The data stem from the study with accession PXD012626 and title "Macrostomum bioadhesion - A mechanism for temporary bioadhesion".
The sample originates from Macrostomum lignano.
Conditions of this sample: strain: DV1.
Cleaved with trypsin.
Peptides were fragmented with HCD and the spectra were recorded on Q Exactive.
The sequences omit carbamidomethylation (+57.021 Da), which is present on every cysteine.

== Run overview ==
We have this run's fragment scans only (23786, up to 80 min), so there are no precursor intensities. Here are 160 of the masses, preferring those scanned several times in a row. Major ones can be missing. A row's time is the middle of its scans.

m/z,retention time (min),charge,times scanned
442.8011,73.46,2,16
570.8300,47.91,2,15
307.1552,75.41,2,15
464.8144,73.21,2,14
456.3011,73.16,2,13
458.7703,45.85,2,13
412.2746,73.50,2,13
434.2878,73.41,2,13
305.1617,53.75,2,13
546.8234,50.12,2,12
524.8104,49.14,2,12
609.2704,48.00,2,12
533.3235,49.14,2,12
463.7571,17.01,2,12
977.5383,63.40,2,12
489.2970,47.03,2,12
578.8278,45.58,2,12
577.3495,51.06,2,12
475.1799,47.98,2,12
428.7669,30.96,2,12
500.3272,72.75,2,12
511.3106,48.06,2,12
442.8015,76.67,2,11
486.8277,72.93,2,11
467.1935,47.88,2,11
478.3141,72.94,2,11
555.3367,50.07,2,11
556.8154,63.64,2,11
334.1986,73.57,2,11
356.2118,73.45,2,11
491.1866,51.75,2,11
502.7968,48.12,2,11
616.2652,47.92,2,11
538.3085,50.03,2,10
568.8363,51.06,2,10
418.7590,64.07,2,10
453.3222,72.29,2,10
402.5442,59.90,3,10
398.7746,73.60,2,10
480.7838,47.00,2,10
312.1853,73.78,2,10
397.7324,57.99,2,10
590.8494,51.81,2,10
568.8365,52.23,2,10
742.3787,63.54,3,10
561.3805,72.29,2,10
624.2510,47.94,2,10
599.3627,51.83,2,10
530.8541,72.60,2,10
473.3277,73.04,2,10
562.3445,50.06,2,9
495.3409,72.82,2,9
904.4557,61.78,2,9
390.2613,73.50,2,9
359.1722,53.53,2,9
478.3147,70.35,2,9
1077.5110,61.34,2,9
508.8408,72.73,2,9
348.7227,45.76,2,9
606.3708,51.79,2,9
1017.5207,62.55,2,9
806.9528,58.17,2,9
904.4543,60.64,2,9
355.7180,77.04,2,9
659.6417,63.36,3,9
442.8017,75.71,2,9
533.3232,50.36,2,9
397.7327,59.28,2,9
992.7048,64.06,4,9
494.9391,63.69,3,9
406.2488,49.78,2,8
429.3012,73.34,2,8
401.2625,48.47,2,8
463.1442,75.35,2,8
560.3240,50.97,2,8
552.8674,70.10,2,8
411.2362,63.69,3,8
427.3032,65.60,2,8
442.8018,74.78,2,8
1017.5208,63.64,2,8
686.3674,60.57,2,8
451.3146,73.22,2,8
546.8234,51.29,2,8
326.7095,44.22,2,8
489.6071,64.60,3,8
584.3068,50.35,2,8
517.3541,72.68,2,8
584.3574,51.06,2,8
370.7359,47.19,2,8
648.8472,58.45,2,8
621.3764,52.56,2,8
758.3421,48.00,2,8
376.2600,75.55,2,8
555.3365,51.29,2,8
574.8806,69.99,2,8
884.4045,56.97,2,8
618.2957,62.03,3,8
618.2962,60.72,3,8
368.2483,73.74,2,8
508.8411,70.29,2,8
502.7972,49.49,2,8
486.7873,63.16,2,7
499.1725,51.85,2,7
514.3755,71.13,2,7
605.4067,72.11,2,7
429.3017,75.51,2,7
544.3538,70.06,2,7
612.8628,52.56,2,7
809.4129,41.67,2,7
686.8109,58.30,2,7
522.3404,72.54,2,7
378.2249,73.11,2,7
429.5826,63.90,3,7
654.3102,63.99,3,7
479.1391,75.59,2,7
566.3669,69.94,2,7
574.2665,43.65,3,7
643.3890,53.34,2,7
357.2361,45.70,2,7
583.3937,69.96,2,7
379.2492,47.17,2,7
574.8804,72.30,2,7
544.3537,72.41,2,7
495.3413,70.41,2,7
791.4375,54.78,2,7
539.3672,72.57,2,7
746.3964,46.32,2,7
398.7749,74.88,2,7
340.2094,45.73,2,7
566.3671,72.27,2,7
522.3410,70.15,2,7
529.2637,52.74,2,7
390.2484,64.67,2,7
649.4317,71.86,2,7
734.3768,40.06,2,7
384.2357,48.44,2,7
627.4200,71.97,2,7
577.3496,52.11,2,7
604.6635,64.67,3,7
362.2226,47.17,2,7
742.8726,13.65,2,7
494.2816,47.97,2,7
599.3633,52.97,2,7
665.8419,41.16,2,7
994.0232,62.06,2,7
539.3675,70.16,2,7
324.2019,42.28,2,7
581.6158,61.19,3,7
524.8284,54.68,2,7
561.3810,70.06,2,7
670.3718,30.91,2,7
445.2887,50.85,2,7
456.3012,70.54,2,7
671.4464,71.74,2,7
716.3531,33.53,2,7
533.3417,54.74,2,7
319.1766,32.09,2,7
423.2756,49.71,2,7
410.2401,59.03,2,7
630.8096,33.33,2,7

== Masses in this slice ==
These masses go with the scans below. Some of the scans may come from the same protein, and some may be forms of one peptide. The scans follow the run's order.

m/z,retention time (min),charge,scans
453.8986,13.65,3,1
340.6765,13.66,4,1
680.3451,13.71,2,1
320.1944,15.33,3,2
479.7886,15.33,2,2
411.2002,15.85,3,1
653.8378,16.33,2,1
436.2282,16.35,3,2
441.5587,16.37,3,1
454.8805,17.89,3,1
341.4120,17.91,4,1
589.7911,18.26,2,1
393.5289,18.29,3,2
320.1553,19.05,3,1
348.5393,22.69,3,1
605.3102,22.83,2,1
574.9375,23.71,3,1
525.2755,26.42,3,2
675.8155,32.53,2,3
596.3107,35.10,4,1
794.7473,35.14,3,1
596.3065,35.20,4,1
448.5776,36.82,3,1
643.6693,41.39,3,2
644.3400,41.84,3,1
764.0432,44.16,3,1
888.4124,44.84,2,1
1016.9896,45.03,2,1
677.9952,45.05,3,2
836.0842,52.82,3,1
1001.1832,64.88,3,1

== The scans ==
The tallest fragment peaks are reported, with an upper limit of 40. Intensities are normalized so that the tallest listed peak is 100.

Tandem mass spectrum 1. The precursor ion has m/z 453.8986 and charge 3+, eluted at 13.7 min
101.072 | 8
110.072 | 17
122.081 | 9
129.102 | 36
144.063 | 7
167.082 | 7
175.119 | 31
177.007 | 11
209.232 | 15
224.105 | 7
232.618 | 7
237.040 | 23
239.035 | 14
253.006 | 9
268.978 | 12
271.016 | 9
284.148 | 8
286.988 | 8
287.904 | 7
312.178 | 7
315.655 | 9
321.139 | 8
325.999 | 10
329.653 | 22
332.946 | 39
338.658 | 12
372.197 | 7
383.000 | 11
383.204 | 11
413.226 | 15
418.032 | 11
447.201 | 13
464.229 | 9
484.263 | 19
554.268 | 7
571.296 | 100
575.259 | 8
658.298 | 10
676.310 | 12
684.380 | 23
Candidates, best first:
#1 KGGGM[+15.9949]QTISATHR	99%
Source protein: Myosin heavy chain (BOX15_Mlig030327g1, A0A267EE99)
Labelled peaks:
101.072 Q immonium
110.072 H immonium
175.119 y1
224.105 b5++
312.178 y2
329.653 b7-H2O++
338.658 b7++
383.204 b5-CH4SO
413.226 y3
447.201 b5
484.263 y4
554.268 y5-NH3
571.296 y5
575.259 b6
658.298 b7-H2O
676.310 b7
684.380 y6

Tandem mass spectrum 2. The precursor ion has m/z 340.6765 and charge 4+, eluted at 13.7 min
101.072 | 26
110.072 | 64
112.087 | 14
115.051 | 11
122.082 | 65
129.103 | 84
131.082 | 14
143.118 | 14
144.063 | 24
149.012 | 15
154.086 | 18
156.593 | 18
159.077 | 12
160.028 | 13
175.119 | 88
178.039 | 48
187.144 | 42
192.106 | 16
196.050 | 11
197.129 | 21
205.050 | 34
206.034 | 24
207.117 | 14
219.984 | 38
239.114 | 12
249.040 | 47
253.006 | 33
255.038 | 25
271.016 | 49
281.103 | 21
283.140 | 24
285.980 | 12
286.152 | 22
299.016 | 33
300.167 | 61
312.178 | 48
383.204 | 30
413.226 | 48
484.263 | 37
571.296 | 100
Same neutral mass as scan 1, at another charge and at about the same time. Recurring here: scan 1's y1, y2, y3, y4 and y5.
Candidates, best first:
#1 KGGGM[+15.9949]QTISATHR	99%
Source protein: Myosin heavy chain (BOX15_Mlig030327g1, A0A267EE99)
Labelled peaks:
101.072 Q immonium
110.072 H immonium
112.087 R-NH3 immonium
156.593 y2++
175.119 y1
207.117 y3++
283.140 b4-NH3
286.152 y5++
300.167 b4
312.178 y2
383.204 b5-CH4SO
413.226 y3
484.263 y4
571.296 y5

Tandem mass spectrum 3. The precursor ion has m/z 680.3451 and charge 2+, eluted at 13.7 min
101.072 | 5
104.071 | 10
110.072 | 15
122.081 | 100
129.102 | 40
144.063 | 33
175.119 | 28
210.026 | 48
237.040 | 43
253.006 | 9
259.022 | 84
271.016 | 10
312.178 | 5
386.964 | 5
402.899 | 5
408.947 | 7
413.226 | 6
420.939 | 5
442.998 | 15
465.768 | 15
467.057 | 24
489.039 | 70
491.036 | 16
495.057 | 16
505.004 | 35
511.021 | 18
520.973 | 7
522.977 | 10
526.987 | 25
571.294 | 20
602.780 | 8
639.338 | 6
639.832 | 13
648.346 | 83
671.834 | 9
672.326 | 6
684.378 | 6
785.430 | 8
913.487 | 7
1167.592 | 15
Same neutral mass as scan 2, in a different charge state and at about the same time. Shared peaks include that scan's y1, y2, y3 and y5.
Candidates, best first:
#1 KGGGM[+15.9949]QTISATHR	90%
Source protein: Myosin heavy chain (BOX15_Mlig030327g1, A0A267EE99)
Labelled peaks:
101.072 Q immonium
110.072 H immonium
175.119 y1
312.178 y2
413.226 y3
571.294 y5
648.346 prec-CH4SO++
671.834 prec-NH3++
684.378 y6
785.430 y7
913.487 y8
1167.592 y12-CH4SO

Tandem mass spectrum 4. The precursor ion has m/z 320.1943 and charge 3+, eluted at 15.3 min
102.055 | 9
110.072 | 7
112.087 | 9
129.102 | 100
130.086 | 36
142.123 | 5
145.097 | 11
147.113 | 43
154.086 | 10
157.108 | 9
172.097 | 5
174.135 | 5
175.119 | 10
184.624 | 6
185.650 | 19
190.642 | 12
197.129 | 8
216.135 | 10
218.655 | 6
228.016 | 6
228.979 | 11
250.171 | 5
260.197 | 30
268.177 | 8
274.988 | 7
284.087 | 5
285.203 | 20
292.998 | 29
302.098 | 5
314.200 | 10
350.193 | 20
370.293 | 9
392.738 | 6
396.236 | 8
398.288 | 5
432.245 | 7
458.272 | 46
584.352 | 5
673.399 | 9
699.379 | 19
Candidates, best first:
#1 RKIEGDLK	99%
Source protein: Myosin heavy chain (BOX15_Mlig030327g1, A0A267EE99)
Labelled peaks:
102.055 E immonium
112.087 R-NH3 immonium
129.102 y1-H2O
130.086 y1-NH3
147.113 y1
190.642 b3-H2O++
260.197 y2
268.177 b2-NH3
284.087 int(EGD-H2O)
285.203 b2
302.098 int(EGD)
350.193 b6++
370.293 a3
398.288 b3
432.245 y4
584.352 b5
699.379 b6

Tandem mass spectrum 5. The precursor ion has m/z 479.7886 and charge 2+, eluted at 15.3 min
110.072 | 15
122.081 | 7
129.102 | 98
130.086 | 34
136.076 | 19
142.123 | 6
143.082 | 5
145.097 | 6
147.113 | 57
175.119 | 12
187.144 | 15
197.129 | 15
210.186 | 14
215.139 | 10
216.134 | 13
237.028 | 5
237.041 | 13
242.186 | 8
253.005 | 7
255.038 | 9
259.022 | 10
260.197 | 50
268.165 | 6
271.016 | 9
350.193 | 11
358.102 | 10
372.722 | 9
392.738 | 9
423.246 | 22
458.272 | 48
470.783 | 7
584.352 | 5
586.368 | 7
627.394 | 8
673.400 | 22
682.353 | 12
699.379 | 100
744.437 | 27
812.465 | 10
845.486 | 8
The same neutral mass as scan 4, in a different charge state and at about the same time. Recurring here: scan 4's b5, b6, b6++, y1 and y2.
Candidates, best first:
#1 RKIEGDLK	75%
#2 LTASKPVSR	5%
#3 none of these	20%
The fragments do not clearly separate these candidates.
Source protein: Myosin heavy chain (BOX15_Mlig030327g1, A0A267EE99), if the peptide is right
Labelled peaks under the best match:
129.102 y1-H2O
130.086 y1-NH3
147.113 y1
242.186 y2-H2O
260.197 y2
350.193 b6++
470.783 prec-H2O++
584.352 b5
682.353 b6-NH3
699.379 b6
812.465 b7

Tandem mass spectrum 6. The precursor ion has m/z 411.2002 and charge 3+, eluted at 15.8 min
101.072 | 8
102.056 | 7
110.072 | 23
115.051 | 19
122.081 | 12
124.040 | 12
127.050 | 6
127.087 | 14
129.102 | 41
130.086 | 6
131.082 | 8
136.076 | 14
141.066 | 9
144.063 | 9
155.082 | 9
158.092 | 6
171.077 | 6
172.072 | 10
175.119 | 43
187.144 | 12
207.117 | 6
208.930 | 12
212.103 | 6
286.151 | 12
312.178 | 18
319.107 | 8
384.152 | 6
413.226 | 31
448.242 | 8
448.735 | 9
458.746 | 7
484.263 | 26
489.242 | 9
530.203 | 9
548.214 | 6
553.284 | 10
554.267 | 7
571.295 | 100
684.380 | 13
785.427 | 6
Relative to scan 1, the neutral mass is about 128.10 Da lighter. The peaks in common include that scan's y1, y2, y3, y4, y5 and y6. Shifted by that mass: scan 1's b5 to 319.107 (b4 here), b7 to 548.214 (b6 here).
Candidates, best first:
#1 GGGM[+15.9949]QTISATHR	99%
Source protein: Myosin heavy chain (BOX15_Mlig030327g1, A0A267EE99)
Labelled peaks:
101.072 Q immonium
110.072 H immonium
115.051 b2
158.092 y1-NH3
172.072 b3
175.119 y1
207.117 y3++
286.151 y5++
312.178 y2
319.107 b4
413.226 y3
448.242 y8-H2O++
448.735 y8-NH3++
484.263 y4
530.203 b6-H2O
548.214 b6
553.284 y5-H2O
554.267 y5-NH3
571.295 y5
684.380 y6
785.427 y7

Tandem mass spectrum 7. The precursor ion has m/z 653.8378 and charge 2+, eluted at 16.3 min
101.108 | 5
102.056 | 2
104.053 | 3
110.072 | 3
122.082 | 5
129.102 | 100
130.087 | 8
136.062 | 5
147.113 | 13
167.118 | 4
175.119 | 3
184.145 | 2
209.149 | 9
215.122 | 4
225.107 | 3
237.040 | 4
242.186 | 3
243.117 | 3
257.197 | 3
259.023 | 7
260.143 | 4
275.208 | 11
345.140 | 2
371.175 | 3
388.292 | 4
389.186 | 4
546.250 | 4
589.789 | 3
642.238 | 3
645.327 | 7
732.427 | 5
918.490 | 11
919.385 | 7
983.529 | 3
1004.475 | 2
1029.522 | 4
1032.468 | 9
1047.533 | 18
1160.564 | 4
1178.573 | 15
Candidates, best first:
#1 KMEGETNELKK	99%
Source protein: Myosin heavy chain (BOX15_Mlig030327g1, A0A267EE99)
Labelled peaks:
101.108 a1
102.056 E immonium
104.053 M immonium
129.102 y1-H2O
130.087 y1-NH3
147.113 y1
242.186 int(LK)
243.117 b2-NH3
257.197 y2-H2O
260.143 b2
275.208 y2
345.140 int(ETN)
371.175 b3-H2O
388.292 y3
389.186 b3
589.789 y10++
645.327 prec-NH3++
732.427 y6
918.490 y8
919.385 b8
1004.475 a9
1029.522 y9-H2O
1032.468 b9
1047.533 y9
1160.564 b10
1178.573 y10

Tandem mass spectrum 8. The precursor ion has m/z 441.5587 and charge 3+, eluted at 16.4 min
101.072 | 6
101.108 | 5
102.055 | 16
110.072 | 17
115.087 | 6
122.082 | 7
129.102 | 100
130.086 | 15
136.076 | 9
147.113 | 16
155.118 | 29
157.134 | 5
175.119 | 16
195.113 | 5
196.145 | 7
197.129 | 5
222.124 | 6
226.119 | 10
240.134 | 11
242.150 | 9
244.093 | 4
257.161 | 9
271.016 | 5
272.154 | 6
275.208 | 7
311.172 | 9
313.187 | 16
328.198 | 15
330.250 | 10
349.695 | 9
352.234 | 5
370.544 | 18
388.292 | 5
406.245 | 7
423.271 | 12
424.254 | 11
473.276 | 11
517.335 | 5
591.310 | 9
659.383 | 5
Relative to scan 7, the neutral mass is about 15.99 Da heavier. Recurring here: that scan's y1, y2 and y3.
Candidates, best first:
#1 KM[+15.9949]EGETNELKK	90%
Source protein: Myosin heavy chain (BOX15_Mlig030327g1, A0A267EE99)
Labelled peaks:
101.108 a1
102.055 E immonium
129.102 y1-H2O
130.086 y1-NH3
147.113 y1
275.208 y2
388.292 y3
517.335 y4

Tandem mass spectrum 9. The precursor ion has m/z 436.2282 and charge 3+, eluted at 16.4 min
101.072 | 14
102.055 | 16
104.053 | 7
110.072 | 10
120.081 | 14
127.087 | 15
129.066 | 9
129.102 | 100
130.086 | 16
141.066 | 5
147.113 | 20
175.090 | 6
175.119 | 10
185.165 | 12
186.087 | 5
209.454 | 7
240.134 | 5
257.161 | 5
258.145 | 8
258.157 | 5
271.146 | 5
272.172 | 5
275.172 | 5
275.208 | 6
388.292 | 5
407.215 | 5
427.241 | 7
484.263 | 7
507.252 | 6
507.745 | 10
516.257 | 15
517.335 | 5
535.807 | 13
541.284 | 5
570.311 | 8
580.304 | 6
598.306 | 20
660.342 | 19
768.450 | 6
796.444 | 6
Same neutral mass as scan 7, at another charge and at about the same time. Recurring here: that scan's y1, y2 and y3.
Candidates, best first:
#1 KMEGETNELKK	90%
Source protein: Myosin heavy chain (BOX15_Mlig030327g1, A0A267EE99)
Labelled peaks:
102.055 E immonium
104.053 M immonium
129.102 y1-H2O
130.086 y1-NH3
147.113 y1
186.087 b3-H2O++
275.208 y2
388.292 y3
517.335 y4

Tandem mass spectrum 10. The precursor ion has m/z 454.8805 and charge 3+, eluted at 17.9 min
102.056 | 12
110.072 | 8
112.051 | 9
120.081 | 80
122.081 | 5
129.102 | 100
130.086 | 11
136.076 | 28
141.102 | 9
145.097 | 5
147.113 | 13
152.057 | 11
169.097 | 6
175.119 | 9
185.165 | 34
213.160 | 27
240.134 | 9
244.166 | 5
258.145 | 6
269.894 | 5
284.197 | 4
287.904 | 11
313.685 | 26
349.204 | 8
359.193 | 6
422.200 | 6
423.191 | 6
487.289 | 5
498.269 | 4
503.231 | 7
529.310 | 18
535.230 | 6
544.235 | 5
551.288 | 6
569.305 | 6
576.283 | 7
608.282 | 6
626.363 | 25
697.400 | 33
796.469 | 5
Candidates, best first:
#1 FKEDYEKM[+15.9949]EK	99%
Source protein: Myosin heavy chain (BOX15_Mlig030327g1, A0A267EE99)
Labelled peaks:
102.056 E immonium
120.081 F immonium
129.102 y1-H2O
130.086 y1-NH3
136.076 Y immonium
147.113 y1
258.145 y2-H2O
359.193 y3-CH4SO
422.200 y6++
423.191 y3
487.289 y4-CH4SO
551.288 y4
576.283 y9-CH4SO++
608.282 y9++
Looks chimeric with: IVAPPERK (2+), giving b2 213.160, b3 284.197, y4 529.310, y5 626.363, y6 697.400, y7 796.469

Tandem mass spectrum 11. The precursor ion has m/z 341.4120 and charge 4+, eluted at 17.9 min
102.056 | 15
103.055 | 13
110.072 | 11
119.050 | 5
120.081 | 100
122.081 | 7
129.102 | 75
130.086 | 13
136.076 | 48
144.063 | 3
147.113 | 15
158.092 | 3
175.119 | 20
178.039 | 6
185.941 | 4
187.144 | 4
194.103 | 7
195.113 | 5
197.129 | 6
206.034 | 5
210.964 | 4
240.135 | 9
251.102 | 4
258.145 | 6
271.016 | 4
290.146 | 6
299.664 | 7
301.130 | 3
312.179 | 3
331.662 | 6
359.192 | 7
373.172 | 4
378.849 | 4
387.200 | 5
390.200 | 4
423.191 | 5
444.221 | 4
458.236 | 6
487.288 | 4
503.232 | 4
Candidates, best first:
#1 FKEDYEKM[+15.9949]EK	60%
#2 none of these	40%
Source protein: Myosin heavy chain (BOX15_Mlig030327g1, A0A267EE99), if the peptide is right
Labelled peaks:
102.056 E immonium
120.081 F immonium
129.102 y1-H2O
130.086 y1-NH3
136.076 Y immonium
147.113 y1
194.103 b3-H2O++
258.145 y2-H2O
331.662 y5-H2O++
359.192 y3-CH4SO
373.172 int(KED)
387.200 b3-H2O
423.191 y3
487.288 y4-CH4SO

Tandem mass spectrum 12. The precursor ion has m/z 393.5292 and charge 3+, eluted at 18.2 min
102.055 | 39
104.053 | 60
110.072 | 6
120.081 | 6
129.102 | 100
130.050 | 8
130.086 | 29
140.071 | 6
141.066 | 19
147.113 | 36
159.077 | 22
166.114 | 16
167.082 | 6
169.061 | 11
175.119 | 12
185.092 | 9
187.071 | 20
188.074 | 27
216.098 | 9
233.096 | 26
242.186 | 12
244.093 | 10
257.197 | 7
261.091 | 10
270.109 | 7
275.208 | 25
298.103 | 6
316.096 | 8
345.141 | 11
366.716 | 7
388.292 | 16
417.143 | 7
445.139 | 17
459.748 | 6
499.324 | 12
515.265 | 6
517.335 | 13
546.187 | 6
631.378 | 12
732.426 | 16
Compared with scan 7, this peptide measures about 128.10 Da lighter. Recurring here: that scan's y1, y2, y3 and y6. Shifted by that mass: scan 7's b3 to 261.091 (b2 here).
Candidates, best first:
#1 MEGETNELKK	99%
Source protein: Myosin heavy chain (BOX15_Mlig030327g1, A0A267EE99)
Labelled peaks:
102.055 E immonium
104.053 M immonium
129.102 y1-H2O
130.086 y1-NH3
147.113 y1
159.077 int(EG-CO)
169.061 int(EG-H2O)
187.071 int(EG)
216.098 int(TN)
233.096 a2
242.186 int(LK)
244.093 int(NE)
257.197 y2-H2O
261.091 b2
275.208 y2
345.141 int(ETN)
366.716 y6++
388.292 y3
459.748 y8++
499.324 y4-H2O
515.265 y9-H2O++
517.335 y4
631.378 y5
732.426 y6

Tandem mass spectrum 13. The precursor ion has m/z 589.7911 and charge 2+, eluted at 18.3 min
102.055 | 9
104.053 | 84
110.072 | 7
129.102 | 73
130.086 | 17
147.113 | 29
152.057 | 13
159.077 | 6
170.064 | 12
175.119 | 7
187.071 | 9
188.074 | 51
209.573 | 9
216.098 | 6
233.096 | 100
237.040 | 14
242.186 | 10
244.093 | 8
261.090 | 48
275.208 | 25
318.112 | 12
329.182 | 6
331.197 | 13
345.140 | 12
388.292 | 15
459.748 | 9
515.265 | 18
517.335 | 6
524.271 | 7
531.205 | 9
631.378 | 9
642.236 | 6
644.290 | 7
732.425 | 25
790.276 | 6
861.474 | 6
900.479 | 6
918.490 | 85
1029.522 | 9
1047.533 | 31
The same neutral mass as scan 12, at another charge and at about the same time. Recurring here: scan 12's b2, y1, y2, y3, y4, y5, y6 and y8++.
Candidates, best first:
#1 MEGETNELKK	99%
Source protein: Myosin heavy chain (BOX15_Mlig030327g1, A0A267EE99)
Labelled peaks:
102.055 E immonium
104.053 M immonium
129.102 y1-H2O
130.086 y1-NH3
147.113 y1
159.077 int(EG-CO)
187.071 int(EG)
216.098 int(TN)
233.096 a2
242.186 int(LK)
244.093 int(NE)
261.090 b2
275.208 y2
318.112 b3
345.140 int(ETN)
388.292 y3
459.748 y8++
515.265 y9-H2O++
517.335 y4
524.271 y9++
631.378 y5
732.425 y6
861.474 y7
900.479 y8-H2O
918.490 y8
1029.522 y9-H2O
1047.533 y9

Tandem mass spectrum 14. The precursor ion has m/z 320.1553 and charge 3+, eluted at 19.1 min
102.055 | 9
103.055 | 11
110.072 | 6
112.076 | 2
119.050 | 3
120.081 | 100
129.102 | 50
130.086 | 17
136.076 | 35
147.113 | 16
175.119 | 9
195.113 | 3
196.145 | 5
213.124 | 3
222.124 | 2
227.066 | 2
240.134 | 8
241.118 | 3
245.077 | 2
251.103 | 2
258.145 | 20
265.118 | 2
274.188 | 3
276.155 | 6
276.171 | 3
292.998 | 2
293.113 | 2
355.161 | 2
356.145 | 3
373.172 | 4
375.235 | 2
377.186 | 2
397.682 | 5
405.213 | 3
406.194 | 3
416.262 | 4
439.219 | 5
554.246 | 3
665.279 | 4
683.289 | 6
Candidates, best first:
#1 FKEDYEK	99%
Source protein: Myosin heavy chain (BOX15_Mlig030327g1, A0A267EE99)
Labelled peaks:
102.055 E immonium
120.081 F immonium
129.102 y1-H2O
130.086 y1-NH3
136.076 Y immonium
147.113 y1
227.066 int(ED-H2O)
245.077 int(ED)
258.145 y2-H2O
265.118 int(YE-CO)
276.155 y2
276.171 b2
293.113 int(YE)
355.161 int(KED-H2O)
373.172 int(KED)
397.682 y6-NH3++
405.213 b3
406.194 y6++
439.219 y3
554.246 y4
665.279 y5-H2O
683.289 y5

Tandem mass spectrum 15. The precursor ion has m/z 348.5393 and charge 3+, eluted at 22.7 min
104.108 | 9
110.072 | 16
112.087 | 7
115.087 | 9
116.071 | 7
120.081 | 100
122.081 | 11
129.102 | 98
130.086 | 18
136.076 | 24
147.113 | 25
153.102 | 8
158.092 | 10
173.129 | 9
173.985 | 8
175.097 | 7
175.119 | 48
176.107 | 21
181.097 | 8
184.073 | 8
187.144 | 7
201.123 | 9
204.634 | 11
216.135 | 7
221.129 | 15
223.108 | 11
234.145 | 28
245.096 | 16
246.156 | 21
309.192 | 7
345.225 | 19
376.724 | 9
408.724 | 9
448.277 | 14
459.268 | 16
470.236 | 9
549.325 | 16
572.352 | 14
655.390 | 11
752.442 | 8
Candidates, best first:
#1 VKPM[+15.9949]LNVAR	99%
Source protein: Myosin heavy chain (BOX15_Mlig030327g1, A0A267EE99)
Labelled peaks:
112.087 R-NH3 immonium
158.092 y1-NH3
175.119 y1
246.156 y2
345.225 y3
376.724 y7-CH4SO++
408.724 y7++
459.268 y4
572.352 y5
655.390 y6-CH4SO
752.442 y7-CH4SO

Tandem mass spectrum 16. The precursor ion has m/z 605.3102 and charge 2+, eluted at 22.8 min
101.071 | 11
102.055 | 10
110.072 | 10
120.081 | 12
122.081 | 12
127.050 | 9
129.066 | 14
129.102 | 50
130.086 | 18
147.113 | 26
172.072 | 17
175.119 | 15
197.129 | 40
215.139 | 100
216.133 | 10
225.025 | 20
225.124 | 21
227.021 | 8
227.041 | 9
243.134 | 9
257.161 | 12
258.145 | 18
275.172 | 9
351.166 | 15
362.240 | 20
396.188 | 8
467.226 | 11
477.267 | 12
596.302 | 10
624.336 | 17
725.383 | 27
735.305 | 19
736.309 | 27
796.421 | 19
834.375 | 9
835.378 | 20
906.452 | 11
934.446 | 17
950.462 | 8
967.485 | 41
Candidates, best first:
#1 EIGNATFDSKK	99%
Source protein: Myosin heavy chain (BOX15_Mlig030327g1, A0A267EE99)
Labelled peaks:
102.055 a1
120.081 F immonium
129.102 y1-H2O
130.086 y1-NH3
147.113 y1
172.072 int(GN)
215.139 a2
216.133 int(SK)
225.124 b2-H2O
243.134 b2
362.240 y3
396.188 b4-H2O
467.226 b5-H2O
477.267 y4
596.302 prec-H2O++
624.336 y5
725.383 y6
796.421 y7
950.462 y9-NH3
967.485 y9

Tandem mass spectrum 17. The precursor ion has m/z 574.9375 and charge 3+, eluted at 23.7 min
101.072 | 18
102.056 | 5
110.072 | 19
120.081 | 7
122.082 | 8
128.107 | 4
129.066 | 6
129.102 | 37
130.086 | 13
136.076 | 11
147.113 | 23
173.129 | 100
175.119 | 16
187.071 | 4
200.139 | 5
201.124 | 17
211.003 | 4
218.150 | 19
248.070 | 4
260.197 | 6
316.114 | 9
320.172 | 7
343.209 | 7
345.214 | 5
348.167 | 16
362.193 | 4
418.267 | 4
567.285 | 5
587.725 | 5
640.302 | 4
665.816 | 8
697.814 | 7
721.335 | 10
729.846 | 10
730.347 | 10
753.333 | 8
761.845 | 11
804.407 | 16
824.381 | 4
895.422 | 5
Candidates, best first:
#1 SLQDDM[+15.9949]ARQDESIAK	90%
Source protein: Myosin heavy chain (BOX15_Mlig030327g1, A0A267EE99)
Labelled peaks:
101.072 Q immonium
102.056 E immonium
129.102 y1-H2O
130.086 y1-NH3
147.113 y1
173.129 a2
200.139 y2-H2O
201.124 b2
218.150 y2
418.267 y4
640.302 y11++
665.816 y12-CH4SO++
697.814 y12++
729.846 y13-CH4SO++
730.347 y13-CH4SO++ iso1
753.333 b13++
761.845 y13++

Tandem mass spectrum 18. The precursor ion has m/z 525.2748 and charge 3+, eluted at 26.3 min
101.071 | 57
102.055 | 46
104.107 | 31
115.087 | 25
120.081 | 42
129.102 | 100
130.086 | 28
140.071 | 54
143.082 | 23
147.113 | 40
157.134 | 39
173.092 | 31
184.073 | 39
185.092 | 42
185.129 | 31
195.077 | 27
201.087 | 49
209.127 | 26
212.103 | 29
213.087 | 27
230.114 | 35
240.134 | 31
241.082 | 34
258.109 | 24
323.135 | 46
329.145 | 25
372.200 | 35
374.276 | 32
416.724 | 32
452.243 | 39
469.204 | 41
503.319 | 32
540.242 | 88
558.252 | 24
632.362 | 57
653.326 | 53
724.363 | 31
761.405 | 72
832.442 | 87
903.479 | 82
Candidates, best first:
#1 QTQEALAAEEEKVK	99%
Source protein: Myosin heavy chain (BOX15_Mlig030327g1, A0A267EE99)
Labelled peaks:
101.071 a1
102.055 E immonium
115.087 int(AA-CO)
129.102 y1-H2O
130.086 y1-NH3
143.082 int(AA)
147.113 y1
157.134 int(AL-CO)
173.092 int(EA-CO)
185.129 int(AL)
201.087 int(EA)
212.103 b2-H2O
213.087 b2-NH3
230.114 b2
258.109 int(QE)
329.145 int(QEA)
372.200 y6-H2O++
374.276 y3
416.724 y7++
452.243 y8++
469.204 b4-H2O
503.319 y4
540.242 b5-H2O
558.252 b5
632.362 y5
653.326 b6-H2O
724.363 b7-H2O
761.405 y6
832.442 y7
903.479 y8

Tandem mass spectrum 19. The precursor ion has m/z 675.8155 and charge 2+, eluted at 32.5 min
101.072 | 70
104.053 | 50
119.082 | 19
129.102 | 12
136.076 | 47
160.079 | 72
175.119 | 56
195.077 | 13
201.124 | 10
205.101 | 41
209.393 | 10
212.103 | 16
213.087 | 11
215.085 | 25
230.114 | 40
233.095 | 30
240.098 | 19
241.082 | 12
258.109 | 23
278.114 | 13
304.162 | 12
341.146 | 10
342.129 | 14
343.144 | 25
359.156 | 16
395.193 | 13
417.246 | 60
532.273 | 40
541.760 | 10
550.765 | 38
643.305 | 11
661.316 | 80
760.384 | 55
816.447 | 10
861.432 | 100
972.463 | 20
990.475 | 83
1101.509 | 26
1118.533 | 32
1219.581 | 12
Candidates, best first:
#1 MTQETVEDLER	99%
Source protein: Myosin heavy chain (BOX15_Mlig030327g1, A0A267EE99)
Labelled peaks:
101.072 Q immonium
104.053 M immonium
175.119 y1
201.124 int(TV)
205.101 a2
212.103 int(TQ-H2O)
215.085 b2-H2O
230.114 int(TQ)
233.095 b2
240.098 int(QE-H2O)
258.109 int(QE)
304.162 y2
341.146 int(TQE-H2O)
343.144 b3-H2O
359.156 int(TQE)
417.246 y3
532.273 y4
550.765 y9-H2O++
643.305 y5-H2O
661.316 y5
760.384 y6
861.432 y7
972.463 y8-H2O
990.475 y8
1101.509 y9-NH3
1118.533 y9
1219.581 y10

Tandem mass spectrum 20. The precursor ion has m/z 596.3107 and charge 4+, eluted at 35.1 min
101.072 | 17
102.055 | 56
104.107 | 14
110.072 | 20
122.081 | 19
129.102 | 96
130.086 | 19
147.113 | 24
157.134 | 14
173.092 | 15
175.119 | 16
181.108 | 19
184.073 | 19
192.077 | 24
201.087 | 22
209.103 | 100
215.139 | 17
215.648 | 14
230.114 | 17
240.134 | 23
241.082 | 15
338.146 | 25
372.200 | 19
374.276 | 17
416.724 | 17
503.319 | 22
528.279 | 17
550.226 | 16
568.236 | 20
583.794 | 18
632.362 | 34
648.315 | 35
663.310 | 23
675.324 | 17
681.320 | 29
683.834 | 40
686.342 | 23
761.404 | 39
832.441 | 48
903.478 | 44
Compared with scan 18, this peptide measures about 808.41 Da heavier. The peaks in common include scan 18's y1, y3, y4, y5, y6, y7, y7++ and y8.
Candidates, best first:
#1 AHEETIKQTQEALAAEEEKVK	99%
Source protein: Myosin heavy chain (BOX15_Mlig030327g1, A0A267EE99)
Labelled peaks:
101.072 Q immonium
102.055 E immonium
110.072 H immonium
129.102 y1-H2O
130.086 y1-NH3
147.113 y1
173.092 int(EA-CO)
181.108 a2
201.087 int(EA)
209.103 b2
215.139 int(TI)
230.114 int(QT)
338.146 b3
372.200 y6-H2O++
374.276 y3
416.724 y7++
503.319 y4
550.226 b5-H2O
568.236 b5
583.794 b10++
632.362 y5
648.315 b11++
663.310 b6-H2O
675.324 b12-NH3++
681.320 b6
683.834 b12++
761.404 y6
832.441 y7
903.478 y8

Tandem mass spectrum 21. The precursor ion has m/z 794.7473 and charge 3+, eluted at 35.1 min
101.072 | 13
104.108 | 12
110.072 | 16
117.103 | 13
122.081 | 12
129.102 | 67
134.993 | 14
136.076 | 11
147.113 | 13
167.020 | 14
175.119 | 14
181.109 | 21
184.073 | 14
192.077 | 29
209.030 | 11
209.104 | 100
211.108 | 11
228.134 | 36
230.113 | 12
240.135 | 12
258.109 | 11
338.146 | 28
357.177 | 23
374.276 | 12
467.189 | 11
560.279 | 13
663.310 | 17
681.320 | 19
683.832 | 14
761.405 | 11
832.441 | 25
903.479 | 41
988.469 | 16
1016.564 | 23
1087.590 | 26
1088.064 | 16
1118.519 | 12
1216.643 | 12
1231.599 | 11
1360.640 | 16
The same neutral mass as scan 20, at another charge and at about the same time. Shared peaks include scan 20's b3, b6, b12++, y1, y3, y6, y7 and y8.
Candidates, best first:
#1 AHEETIKQTQEALAAEEEKVK	99%
Source protein: Myosin heavy chain (BOX15_Mlig030327g1, A0A267EE99)
Labelled peaks:
101.072 Q immonium
110.072 H immonium
129.102 y1-H2O
147.113 y1
181.109 a2
209.104 b2
230.113 int(QT)
258.109 int(QE)
338.146 b3
374.276 y3
467.189 b4
663.310 b6-H2O
681.320 b6
683.832 b12++
761.405 y6
832.441 y7
903.479 y8
1016.564 y9
1216.643 y11

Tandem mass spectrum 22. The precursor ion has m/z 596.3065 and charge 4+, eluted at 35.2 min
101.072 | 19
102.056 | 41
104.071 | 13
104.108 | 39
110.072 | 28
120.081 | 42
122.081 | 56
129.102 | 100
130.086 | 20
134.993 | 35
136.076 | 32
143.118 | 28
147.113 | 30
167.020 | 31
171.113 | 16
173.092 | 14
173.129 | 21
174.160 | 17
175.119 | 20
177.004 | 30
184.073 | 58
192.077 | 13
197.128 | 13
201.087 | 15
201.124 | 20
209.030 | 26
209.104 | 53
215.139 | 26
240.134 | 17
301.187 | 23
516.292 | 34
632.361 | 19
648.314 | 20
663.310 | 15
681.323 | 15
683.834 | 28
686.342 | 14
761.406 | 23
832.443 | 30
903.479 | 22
The same precursor as scan 20 and at about the same time. Shared peaks include scan 20's b6, b11++, b12++, y1, y5, y6, y7 and y8.
Candidates, best first:
#1 AHEETIKQTQEALAAEEEKVK	90%
Source protein: Myosin heavy chain (BOX15_Mlig030327g1, A0A267EE99)
Labelled peaks:
101.072 Q immonium
102.056 E immonium
110.072 H immonium
129.102 y1-H2O
130.086 y1-NH3
147.113 y1
209.104 b2
632.361 y5
648.314 b11++
663.310 b6-H2O
681.323 b6
683.834 b12++
761.406 y6
832.443 y7
903.479 y8

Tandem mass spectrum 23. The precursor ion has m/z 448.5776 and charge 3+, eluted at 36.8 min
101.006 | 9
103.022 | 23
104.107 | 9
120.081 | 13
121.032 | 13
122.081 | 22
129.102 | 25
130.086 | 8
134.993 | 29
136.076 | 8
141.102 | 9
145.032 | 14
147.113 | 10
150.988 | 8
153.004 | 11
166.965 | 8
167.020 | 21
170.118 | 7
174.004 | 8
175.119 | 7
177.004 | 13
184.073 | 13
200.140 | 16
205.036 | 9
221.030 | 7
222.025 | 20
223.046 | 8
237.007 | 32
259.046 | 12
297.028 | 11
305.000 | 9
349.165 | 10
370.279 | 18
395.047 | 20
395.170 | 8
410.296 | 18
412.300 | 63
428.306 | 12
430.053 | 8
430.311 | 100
Candidates, best first:
#1 NIEDLEKNLQK	60%
#2 none of these	40%
Source protein: Myosin heavy chain (BOX15_Mlig030327g1, A0A267EE99), if the peptide is right
Labelled peaks:
129.102 y1-H2O
130.086 y1-NH3
147.113 y1
200.140 a2

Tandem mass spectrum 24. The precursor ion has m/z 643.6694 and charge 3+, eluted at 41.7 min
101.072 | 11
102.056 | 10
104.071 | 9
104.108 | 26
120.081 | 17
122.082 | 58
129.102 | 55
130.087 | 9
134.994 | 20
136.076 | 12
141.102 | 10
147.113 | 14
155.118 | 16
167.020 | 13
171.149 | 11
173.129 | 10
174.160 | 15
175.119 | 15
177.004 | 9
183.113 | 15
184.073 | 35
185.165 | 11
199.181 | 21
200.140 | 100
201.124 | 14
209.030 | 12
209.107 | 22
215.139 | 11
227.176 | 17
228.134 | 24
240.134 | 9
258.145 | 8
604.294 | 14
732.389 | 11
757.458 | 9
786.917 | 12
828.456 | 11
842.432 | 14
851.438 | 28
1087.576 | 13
Candidates, best first:
#1 NIEDLEKNLQKAEQEK	90%
Source protein: Myosin heavy chain (BOX15_Mlig030327g1, A0A267EE99)
Labelled peaks:
101.072 Q immonium
102.056 E immonium
129.102 y1-H2O
130.087 y1-NH3
147.113 y1
200.140 a2
228.134 b2
258.145 y2-H2O
604.294 y5
732.389 y6
786.917 y13++
842.432 b7
851.438 y14++
1087.576 y9

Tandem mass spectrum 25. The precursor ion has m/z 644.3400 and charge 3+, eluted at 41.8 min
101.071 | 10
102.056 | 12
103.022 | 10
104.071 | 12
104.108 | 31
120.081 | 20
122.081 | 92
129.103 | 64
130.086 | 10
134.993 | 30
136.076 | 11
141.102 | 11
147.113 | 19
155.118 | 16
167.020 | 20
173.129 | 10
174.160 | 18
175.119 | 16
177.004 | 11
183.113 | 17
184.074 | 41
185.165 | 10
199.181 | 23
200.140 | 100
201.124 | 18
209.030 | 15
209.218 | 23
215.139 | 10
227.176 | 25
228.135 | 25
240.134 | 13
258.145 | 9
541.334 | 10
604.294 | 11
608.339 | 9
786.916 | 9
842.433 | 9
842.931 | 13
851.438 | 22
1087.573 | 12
Candidates, best first:
#1 NIEDLEKNLQKAEQEK selected as M+2	90%
Source protein: Myosin heavy chain (BOX15_Mlig030327g1, A0A267EE99)
Labelled peaks:
101.071 Q immonium
102.056 E immonium
129.103 y1-H2O
130.086 y1-NH3
147.113 y1
200.140 a2
228.135 b2
258.145 y2-H2O
604.294 y5
608.339 y10++
786.916 y13++
842.433 b7
842.931 y14-NH3++
851.438 y14++
1087.573 y9

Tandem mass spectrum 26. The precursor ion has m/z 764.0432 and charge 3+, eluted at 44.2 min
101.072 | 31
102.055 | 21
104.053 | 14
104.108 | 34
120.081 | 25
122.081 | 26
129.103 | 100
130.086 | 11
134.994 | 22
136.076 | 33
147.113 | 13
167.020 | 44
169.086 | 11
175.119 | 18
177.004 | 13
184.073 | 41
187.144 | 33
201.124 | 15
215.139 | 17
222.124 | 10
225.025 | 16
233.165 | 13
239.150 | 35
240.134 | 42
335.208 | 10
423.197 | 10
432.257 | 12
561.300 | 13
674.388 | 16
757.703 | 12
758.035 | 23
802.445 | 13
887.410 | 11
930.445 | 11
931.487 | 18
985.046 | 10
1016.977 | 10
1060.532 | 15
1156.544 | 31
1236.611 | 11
Candidates, best first:
#1 QKLEQNLDEMEEQLEREK selected as M+1	90%
Source protein: Myosin heavy chain (BOX15_Mlig030327g1, A0A267EE99)
Labelled peaks:
101.072 a1
102.055 E immonium
104.053 M immonium
120.081 b2-H2O++
129.103 y1-H2O
130.086 y1-NH3
147.113 y1
239.150 b2-H2O
240.134 b2-NH3
432.257 y3
561.300 y4
674.388 y5
757.703 prec-H2O+++
758.035 prec-NH3+++
802.445 y6
887.410 y14-NH3++
931.487 y7
1016.977 y16++
1060.532 y8

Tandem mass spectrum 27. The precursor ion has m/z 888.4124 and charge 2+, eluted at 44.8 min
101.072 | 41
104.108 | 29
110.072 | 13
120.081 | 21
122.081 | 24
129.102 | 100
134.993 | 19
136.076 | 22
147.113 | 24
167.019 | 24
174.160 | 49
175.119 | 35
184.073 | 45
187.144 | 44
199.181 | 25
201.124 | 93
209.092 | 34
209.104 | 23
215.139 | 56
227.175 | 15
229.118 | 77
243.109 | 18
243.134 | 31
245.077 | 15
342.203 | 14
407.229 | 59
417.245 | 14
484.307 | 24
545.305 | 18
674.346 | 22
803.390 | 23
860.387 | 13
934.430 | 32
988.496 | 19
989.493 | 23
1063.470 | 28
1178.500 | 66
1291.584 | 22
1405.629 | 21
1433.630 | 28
Candidates, best first:
#1 LEQNLDEMEEQLER	99%
Source protein: Myosin heavy chain (BOX15_Mlig030327g1, A0A267EE99)
Labelled peaks:
101.072 Q immonium
175.119 y1
215.139 a2
243.134 b2
417.245 y3
545.305 y4
674.346 y5
803.390 y6
934.430 y7
1063.470 y8
1178.500 y9
1291.584 y10
1405.629 y11

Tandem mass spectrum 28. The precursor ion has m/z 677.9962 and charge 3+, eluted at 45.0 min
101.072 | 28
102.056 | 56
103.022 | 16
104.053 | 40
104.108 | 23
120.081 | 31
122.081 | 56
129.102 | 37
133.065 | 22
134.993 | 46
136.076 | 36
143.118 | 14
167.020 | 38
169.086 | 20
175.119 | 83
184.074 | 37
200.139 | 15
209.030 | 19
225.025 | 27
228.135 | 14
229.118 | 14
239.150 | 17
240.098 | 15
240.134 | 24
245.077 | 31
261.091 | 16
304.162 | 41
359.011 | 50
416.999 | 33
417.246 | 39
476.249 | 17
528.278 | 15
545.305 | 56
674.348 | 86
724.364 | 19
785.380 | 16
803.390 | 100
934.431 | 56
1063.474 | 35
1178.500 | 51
Against scan 27, this peptide measures about 256.16 Da heavier. The peaks in common include scan 27's y1, y3, y4, y5, y6, y7, y8 and y9.
Candidates, best first:
#1 QKLEQNLDEMEEQLER	99%
Source protein: Myosin heavy chain (BOX15_Mlig030327g1, A0A267EE99)
Labelled peaks:
101.072 a1
102.056 E immonium
104.053 M immonium
175.119 y1
200.139 int(NL-CO)
228.135 int(NL)
229.118 int(LD)
239.150 b2-H2O
240.134 b2-NH3
245.077 int(DE)
261.091 int(EM)
304.162 y2
417.246 y3
476.249 b8-H2O++
528.278 y4-NH3
545.305 y4
674.348 y5
724.364 b6-NH3
785.380 y6-H2O
803.390 y6
934.431 y7
1063.474 y8
1178.500 y9

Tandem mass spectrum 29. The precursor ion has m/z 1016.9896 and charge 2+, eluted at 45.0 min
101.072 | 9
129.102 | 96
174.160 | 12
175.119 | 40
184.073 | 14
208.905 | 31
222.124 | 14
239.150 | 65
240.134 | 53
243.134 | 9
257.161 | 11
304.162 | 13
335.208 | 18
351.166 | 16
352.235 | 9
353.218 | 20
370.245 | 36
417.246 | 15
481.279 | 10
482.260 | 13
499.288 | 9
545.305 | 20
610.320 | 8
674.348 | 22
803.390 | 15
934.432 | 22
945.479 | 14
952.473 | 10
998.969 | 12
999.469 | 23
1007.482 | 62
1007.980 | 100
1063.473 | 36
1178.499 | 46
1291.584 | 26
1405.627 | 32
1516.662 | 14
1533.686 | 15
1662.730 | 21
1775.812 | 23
Candidates, best first:
#1 QKLEQNLDEMEEQLER selected as M+1	99%
Source protein: Myosin heavy chain (BOX15_Mlig030327g1, A0A267EE99)
Labelled peaks:
101.072 a1
175.119 y1
239.150 b2-H2O
240.134 b2-NH3
243.134 int(LE)
257.161 b2
304.162 y2
352.235 b3-H2O
353.218 b3-NH3
370.245 b3
417.246 y3
481.279 b4-H2O
482.260 b4-NH3
499.288 b4
545.305 y4
610.320 b5-NH3
674.348 y5
803.390 y6
934.432 y7
1007.482 prec-H2O++
1007.980 prec-NH3++
1063.473 y8
1178.499 y9
1291.584 y10
1405.627 y11
1516.662 y12-NH3
1533.686 y12
1662.730 y13
1775.812 y14

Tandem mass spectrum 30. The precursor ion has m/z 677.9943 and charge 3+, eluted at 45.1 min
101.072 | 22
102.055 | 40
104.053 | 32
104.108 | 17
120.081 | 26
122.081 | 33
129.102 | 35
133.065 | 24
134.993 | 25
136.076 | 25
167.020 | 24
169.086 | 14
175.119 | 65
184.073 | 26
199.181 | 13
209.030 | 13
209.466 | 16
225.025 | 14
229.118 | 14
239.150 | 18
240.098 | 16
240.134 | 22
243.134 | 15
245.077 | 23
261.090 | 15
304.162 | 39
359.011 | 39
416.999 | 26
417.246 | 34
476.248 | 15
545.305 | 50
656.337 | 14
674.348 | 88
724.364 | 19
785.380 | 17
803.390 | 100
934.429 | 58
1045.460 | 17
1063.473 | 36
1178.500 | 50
Same precursor as scan 28 and at about the same time. The peaks in common include scan 28's y2, y3, y4, y5, y6, y7, y8 and y9.
Candidates, best first:
#1 QKLEQNLDEMEEQLER	99%
Source protein: Myosin heavy chain (BOX15_Mlig030327g1, A0A267EE99)
Labelled peaks:
101.072 a1
102.055 E immonium
104.053 M immonium
120.081 b2-H2O++
175.119 y1
229.118 int(LD)
239.150 b2-H2O
240.134 b2-NH3
243.134 int(LE)
245.077 int(DE)
261.090 int(EM)
304.162 y2
417.246 y3
476.248 b8-H2O++
545.305 y4
656.337 y5-H2O
674.348 y5
724.364 b6-NH3
785.380 y6-H2O
803.390 y6
934.429 y7
1045.460 y8-H2O
1063.473 y8
1178.500 y9

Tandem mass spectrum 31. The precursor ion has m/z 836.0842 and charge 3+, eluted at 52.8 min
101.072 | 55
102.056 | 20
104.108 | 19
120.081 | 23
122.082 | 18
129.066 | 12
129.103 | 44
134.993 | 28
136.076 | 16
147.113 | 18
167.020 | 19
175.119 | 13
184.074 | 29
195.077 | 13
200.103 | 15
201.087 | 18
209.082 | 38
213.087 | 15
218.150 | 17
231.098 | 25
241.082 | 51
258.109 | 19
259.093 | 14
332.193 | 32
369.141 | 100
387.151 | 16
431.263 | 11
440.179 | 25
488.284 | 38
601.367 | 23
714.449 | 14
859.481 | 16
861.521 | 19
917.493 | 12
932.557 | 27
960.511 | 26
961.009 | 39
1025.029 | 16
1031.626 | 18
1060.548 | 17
Candidates, best first:
#1 EEQAESDGTAEAEKVAFLLGVNAK	99%
Source protein: Myosin heavy chain (BOX15_Mlig030327g1, A0A267EE99)
Labelled peaks:
101.072 Q immonium
102.056 a1
120.081 F immonium
129.103 y1-H2O
147.113 y1
200.103 int(QA)
201.087 int(AE)
218.150 y2
231.098 a2
241.082 b2-H2O
258.109 int(EQ)
259.093 b2
332.193 y3
369.141 b3-H2O
387.151 b3
431.263 y4
440.179 b4-H2O
488.284 y5
601.367 y6
714.449 y7
859.481 y17++
861.521 y8
932.557 y9
960.511 y19++
961.009 y19++ iso1
1025.029 y20++
1031.626 y10
1060.548 y21++

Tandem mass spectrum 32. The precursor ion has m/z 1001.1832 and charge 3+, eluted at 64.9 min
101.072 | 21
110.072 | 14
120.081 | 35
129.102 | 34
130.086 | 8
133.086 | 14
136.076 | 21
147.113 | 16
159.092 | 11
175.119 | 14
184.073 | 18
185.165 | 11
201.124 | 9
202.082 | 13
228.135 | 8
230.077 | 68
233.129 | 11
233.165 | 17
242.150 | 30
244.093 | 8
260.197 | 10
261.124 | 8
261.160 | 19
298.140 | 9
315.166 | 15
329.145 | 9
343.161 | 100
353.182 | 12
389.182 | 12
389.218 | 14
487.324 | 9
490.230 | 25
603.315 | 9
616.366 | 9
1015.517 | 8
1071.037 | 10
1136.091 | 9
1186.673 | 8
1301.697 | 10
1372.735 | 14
Candidates, best first:
#1 NDIFLQLQAEQDTLADAEEKIENLIK	99%
Source protein: Myosin heavy chain (BOX15_Mlig030327g1, A0A267EE99)
Labelled peaks:
101.072 Q immonium
120.081 F immonium
129.102 y1-H2O
130.086 y1-NH3
147.113 y1
202.082 a2
228.135 int(NL)
230.077 b2
233.165 int(IF-CO)
242.150 int(LQ)
244.093 int(QD)
260.197 y2
261.160 int(IF)
315.166 a3
329.145 int(QAE)
343.161 b3
389.218 int(FLQ)
487.324 y4
490.230 b4
603.315 b5
616.366 y5
1015.517 y18++
1071.037 y19-NH3++
1136.091 y20++
1186.673 y10
1301.697 y11
1372.735 y12

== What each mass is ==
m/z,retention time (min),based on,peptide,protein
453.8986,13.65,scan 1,KGGGM[+15.9949]QTISATHR,Myosin heavy chain (A0A267EE99)
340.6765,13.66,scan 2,KGGGM[+15.9949]QTISATHR,Myosin heavy chain (A0A267EE99)
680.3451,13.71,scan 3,KGGGM[+15.9949]QTISATHR,Myosin heavy chain (A0A267EE99)
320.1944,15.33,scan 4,RKIEGDLK,Myosin heavy chain (A0A267EE99)
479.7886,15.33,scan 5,RKIEGDLK (uncertain),"Myosin heavy chain (A0A267EE99), if the peptide is right"
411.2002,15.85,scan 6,GGGM[+15.9949]QTISATHR,Myosin heavy chain (A0A267EE99)
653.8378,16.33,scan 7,KMEGETNELKK,Myosin heavy chain (A0A267EE99)
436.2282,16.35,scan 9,KMEGETNELKK,Myosin heavy chain (A0A267EE99)
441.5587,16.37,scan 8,KM[+15.9949]EGETNELKK,Myosin heavy chain (A0A267EE99)
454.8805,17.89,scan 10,FKEDYEKM[+15.9949]EK,Myosin heavy chain (A0A267EE99)
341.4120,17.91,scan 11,FKEDYEKM[+15.9949]EK (uncertain),"Myosin heavy chain (A0A267EE99), if the peptide is right"
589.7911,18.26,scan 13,MEGETNELKK,Myosin heavy chain (A0A267EE99)
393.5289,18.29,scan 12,MEGETNELKK,Myosin heavy chain (A0A267EE99)
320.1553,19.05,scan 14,FKEDYEK,Myosin heavy chain (A0A267EE99)
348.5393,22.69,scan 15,VKPM[+15.9949]LNVAR,Myosin heavy chain (A0A267EE99)
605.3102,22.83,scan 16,EIGNATFDSKK,Myosin heavy chain (A0A267EE99)
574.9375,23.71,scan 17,SLQDDM[+15.9949]ARQDESIAK,Myosin heavy chain (A0A267EE99)
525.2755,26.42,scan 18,QTQEALAAEEEKVK,Myosin heavy chain (A0A267EE99)
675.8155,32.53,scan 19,MTQETVEDLER,Myosin heavy chain (A0A267EE99)
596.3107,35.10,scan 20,AHEETIKQTQEALAAEEEKVK,Myosin heavy chain (A0A267EE99)
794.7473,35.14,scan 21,AHEETIKQTQEALAAEEEKVK,Myosin heavy chain (A0A267EE99)
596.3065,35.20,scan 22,AHEETIKQTQEALAAEEEKVK,Myosin heavy chain (A0A267EE99)
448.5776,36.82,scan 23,NIEDLEKNLQK (uncertain),"Myosin heavy chain (A0A267EE99), if the peptide is right"
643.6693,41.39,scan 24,NIEDLEKNLQKAEQEK,Myosin heavy chain (A0A267EE99)
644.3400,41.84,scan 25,NIEDLEKNLQKAEQEK selected as M+2,Myosin heavy chain (A0A267EE99)
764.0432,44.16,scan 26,QKLEQNLDEMEEQLEREK selected as M+1,Myosin heavy chain (A0A267EE99)
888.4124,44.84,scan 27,LEQNLDEMEEQLER,Myosin heavy chain (A0A267EE99)
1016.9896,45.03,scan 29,QKLEQNLDEMEEQLER selected as M+1,Myosin heavy chain (A0A267EE99)
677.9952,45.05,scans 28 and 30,QKLEQNLDEMEEQLER,Myosin heavy chain (A0A267EE99)
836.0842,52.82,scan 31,EEQAESDGTAEAEKVAFLLGVNAK,Myosin heavy chain (A0A267EE99)
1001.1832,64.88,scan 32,NDIFLQLQAEQDTLADAEEKIENLIK,Myosin heavy chain (A0A267EE99)

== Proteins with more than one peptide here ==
- Scans 1, 2, 3, 4, 6, 7, 8, 9, 10, 12, 13, 14, 15, 16, 17, 18, 19, 20, 21, 22, 24, 25, 26, 27, 28, 29, 30, 31 and 32: 19 peptides of Myosin heavy chain (BOX15_Mlig030327g1, A0A267EE99). These scans cover residues 24-34, 371-394, 638-650, 833-841, 856-865, 882-907, 939-965, 974-988, 995-1015, 1022-1039 and 1050-1068 of its 1943 residues. Scans 5, 11 and 23 may belong here too.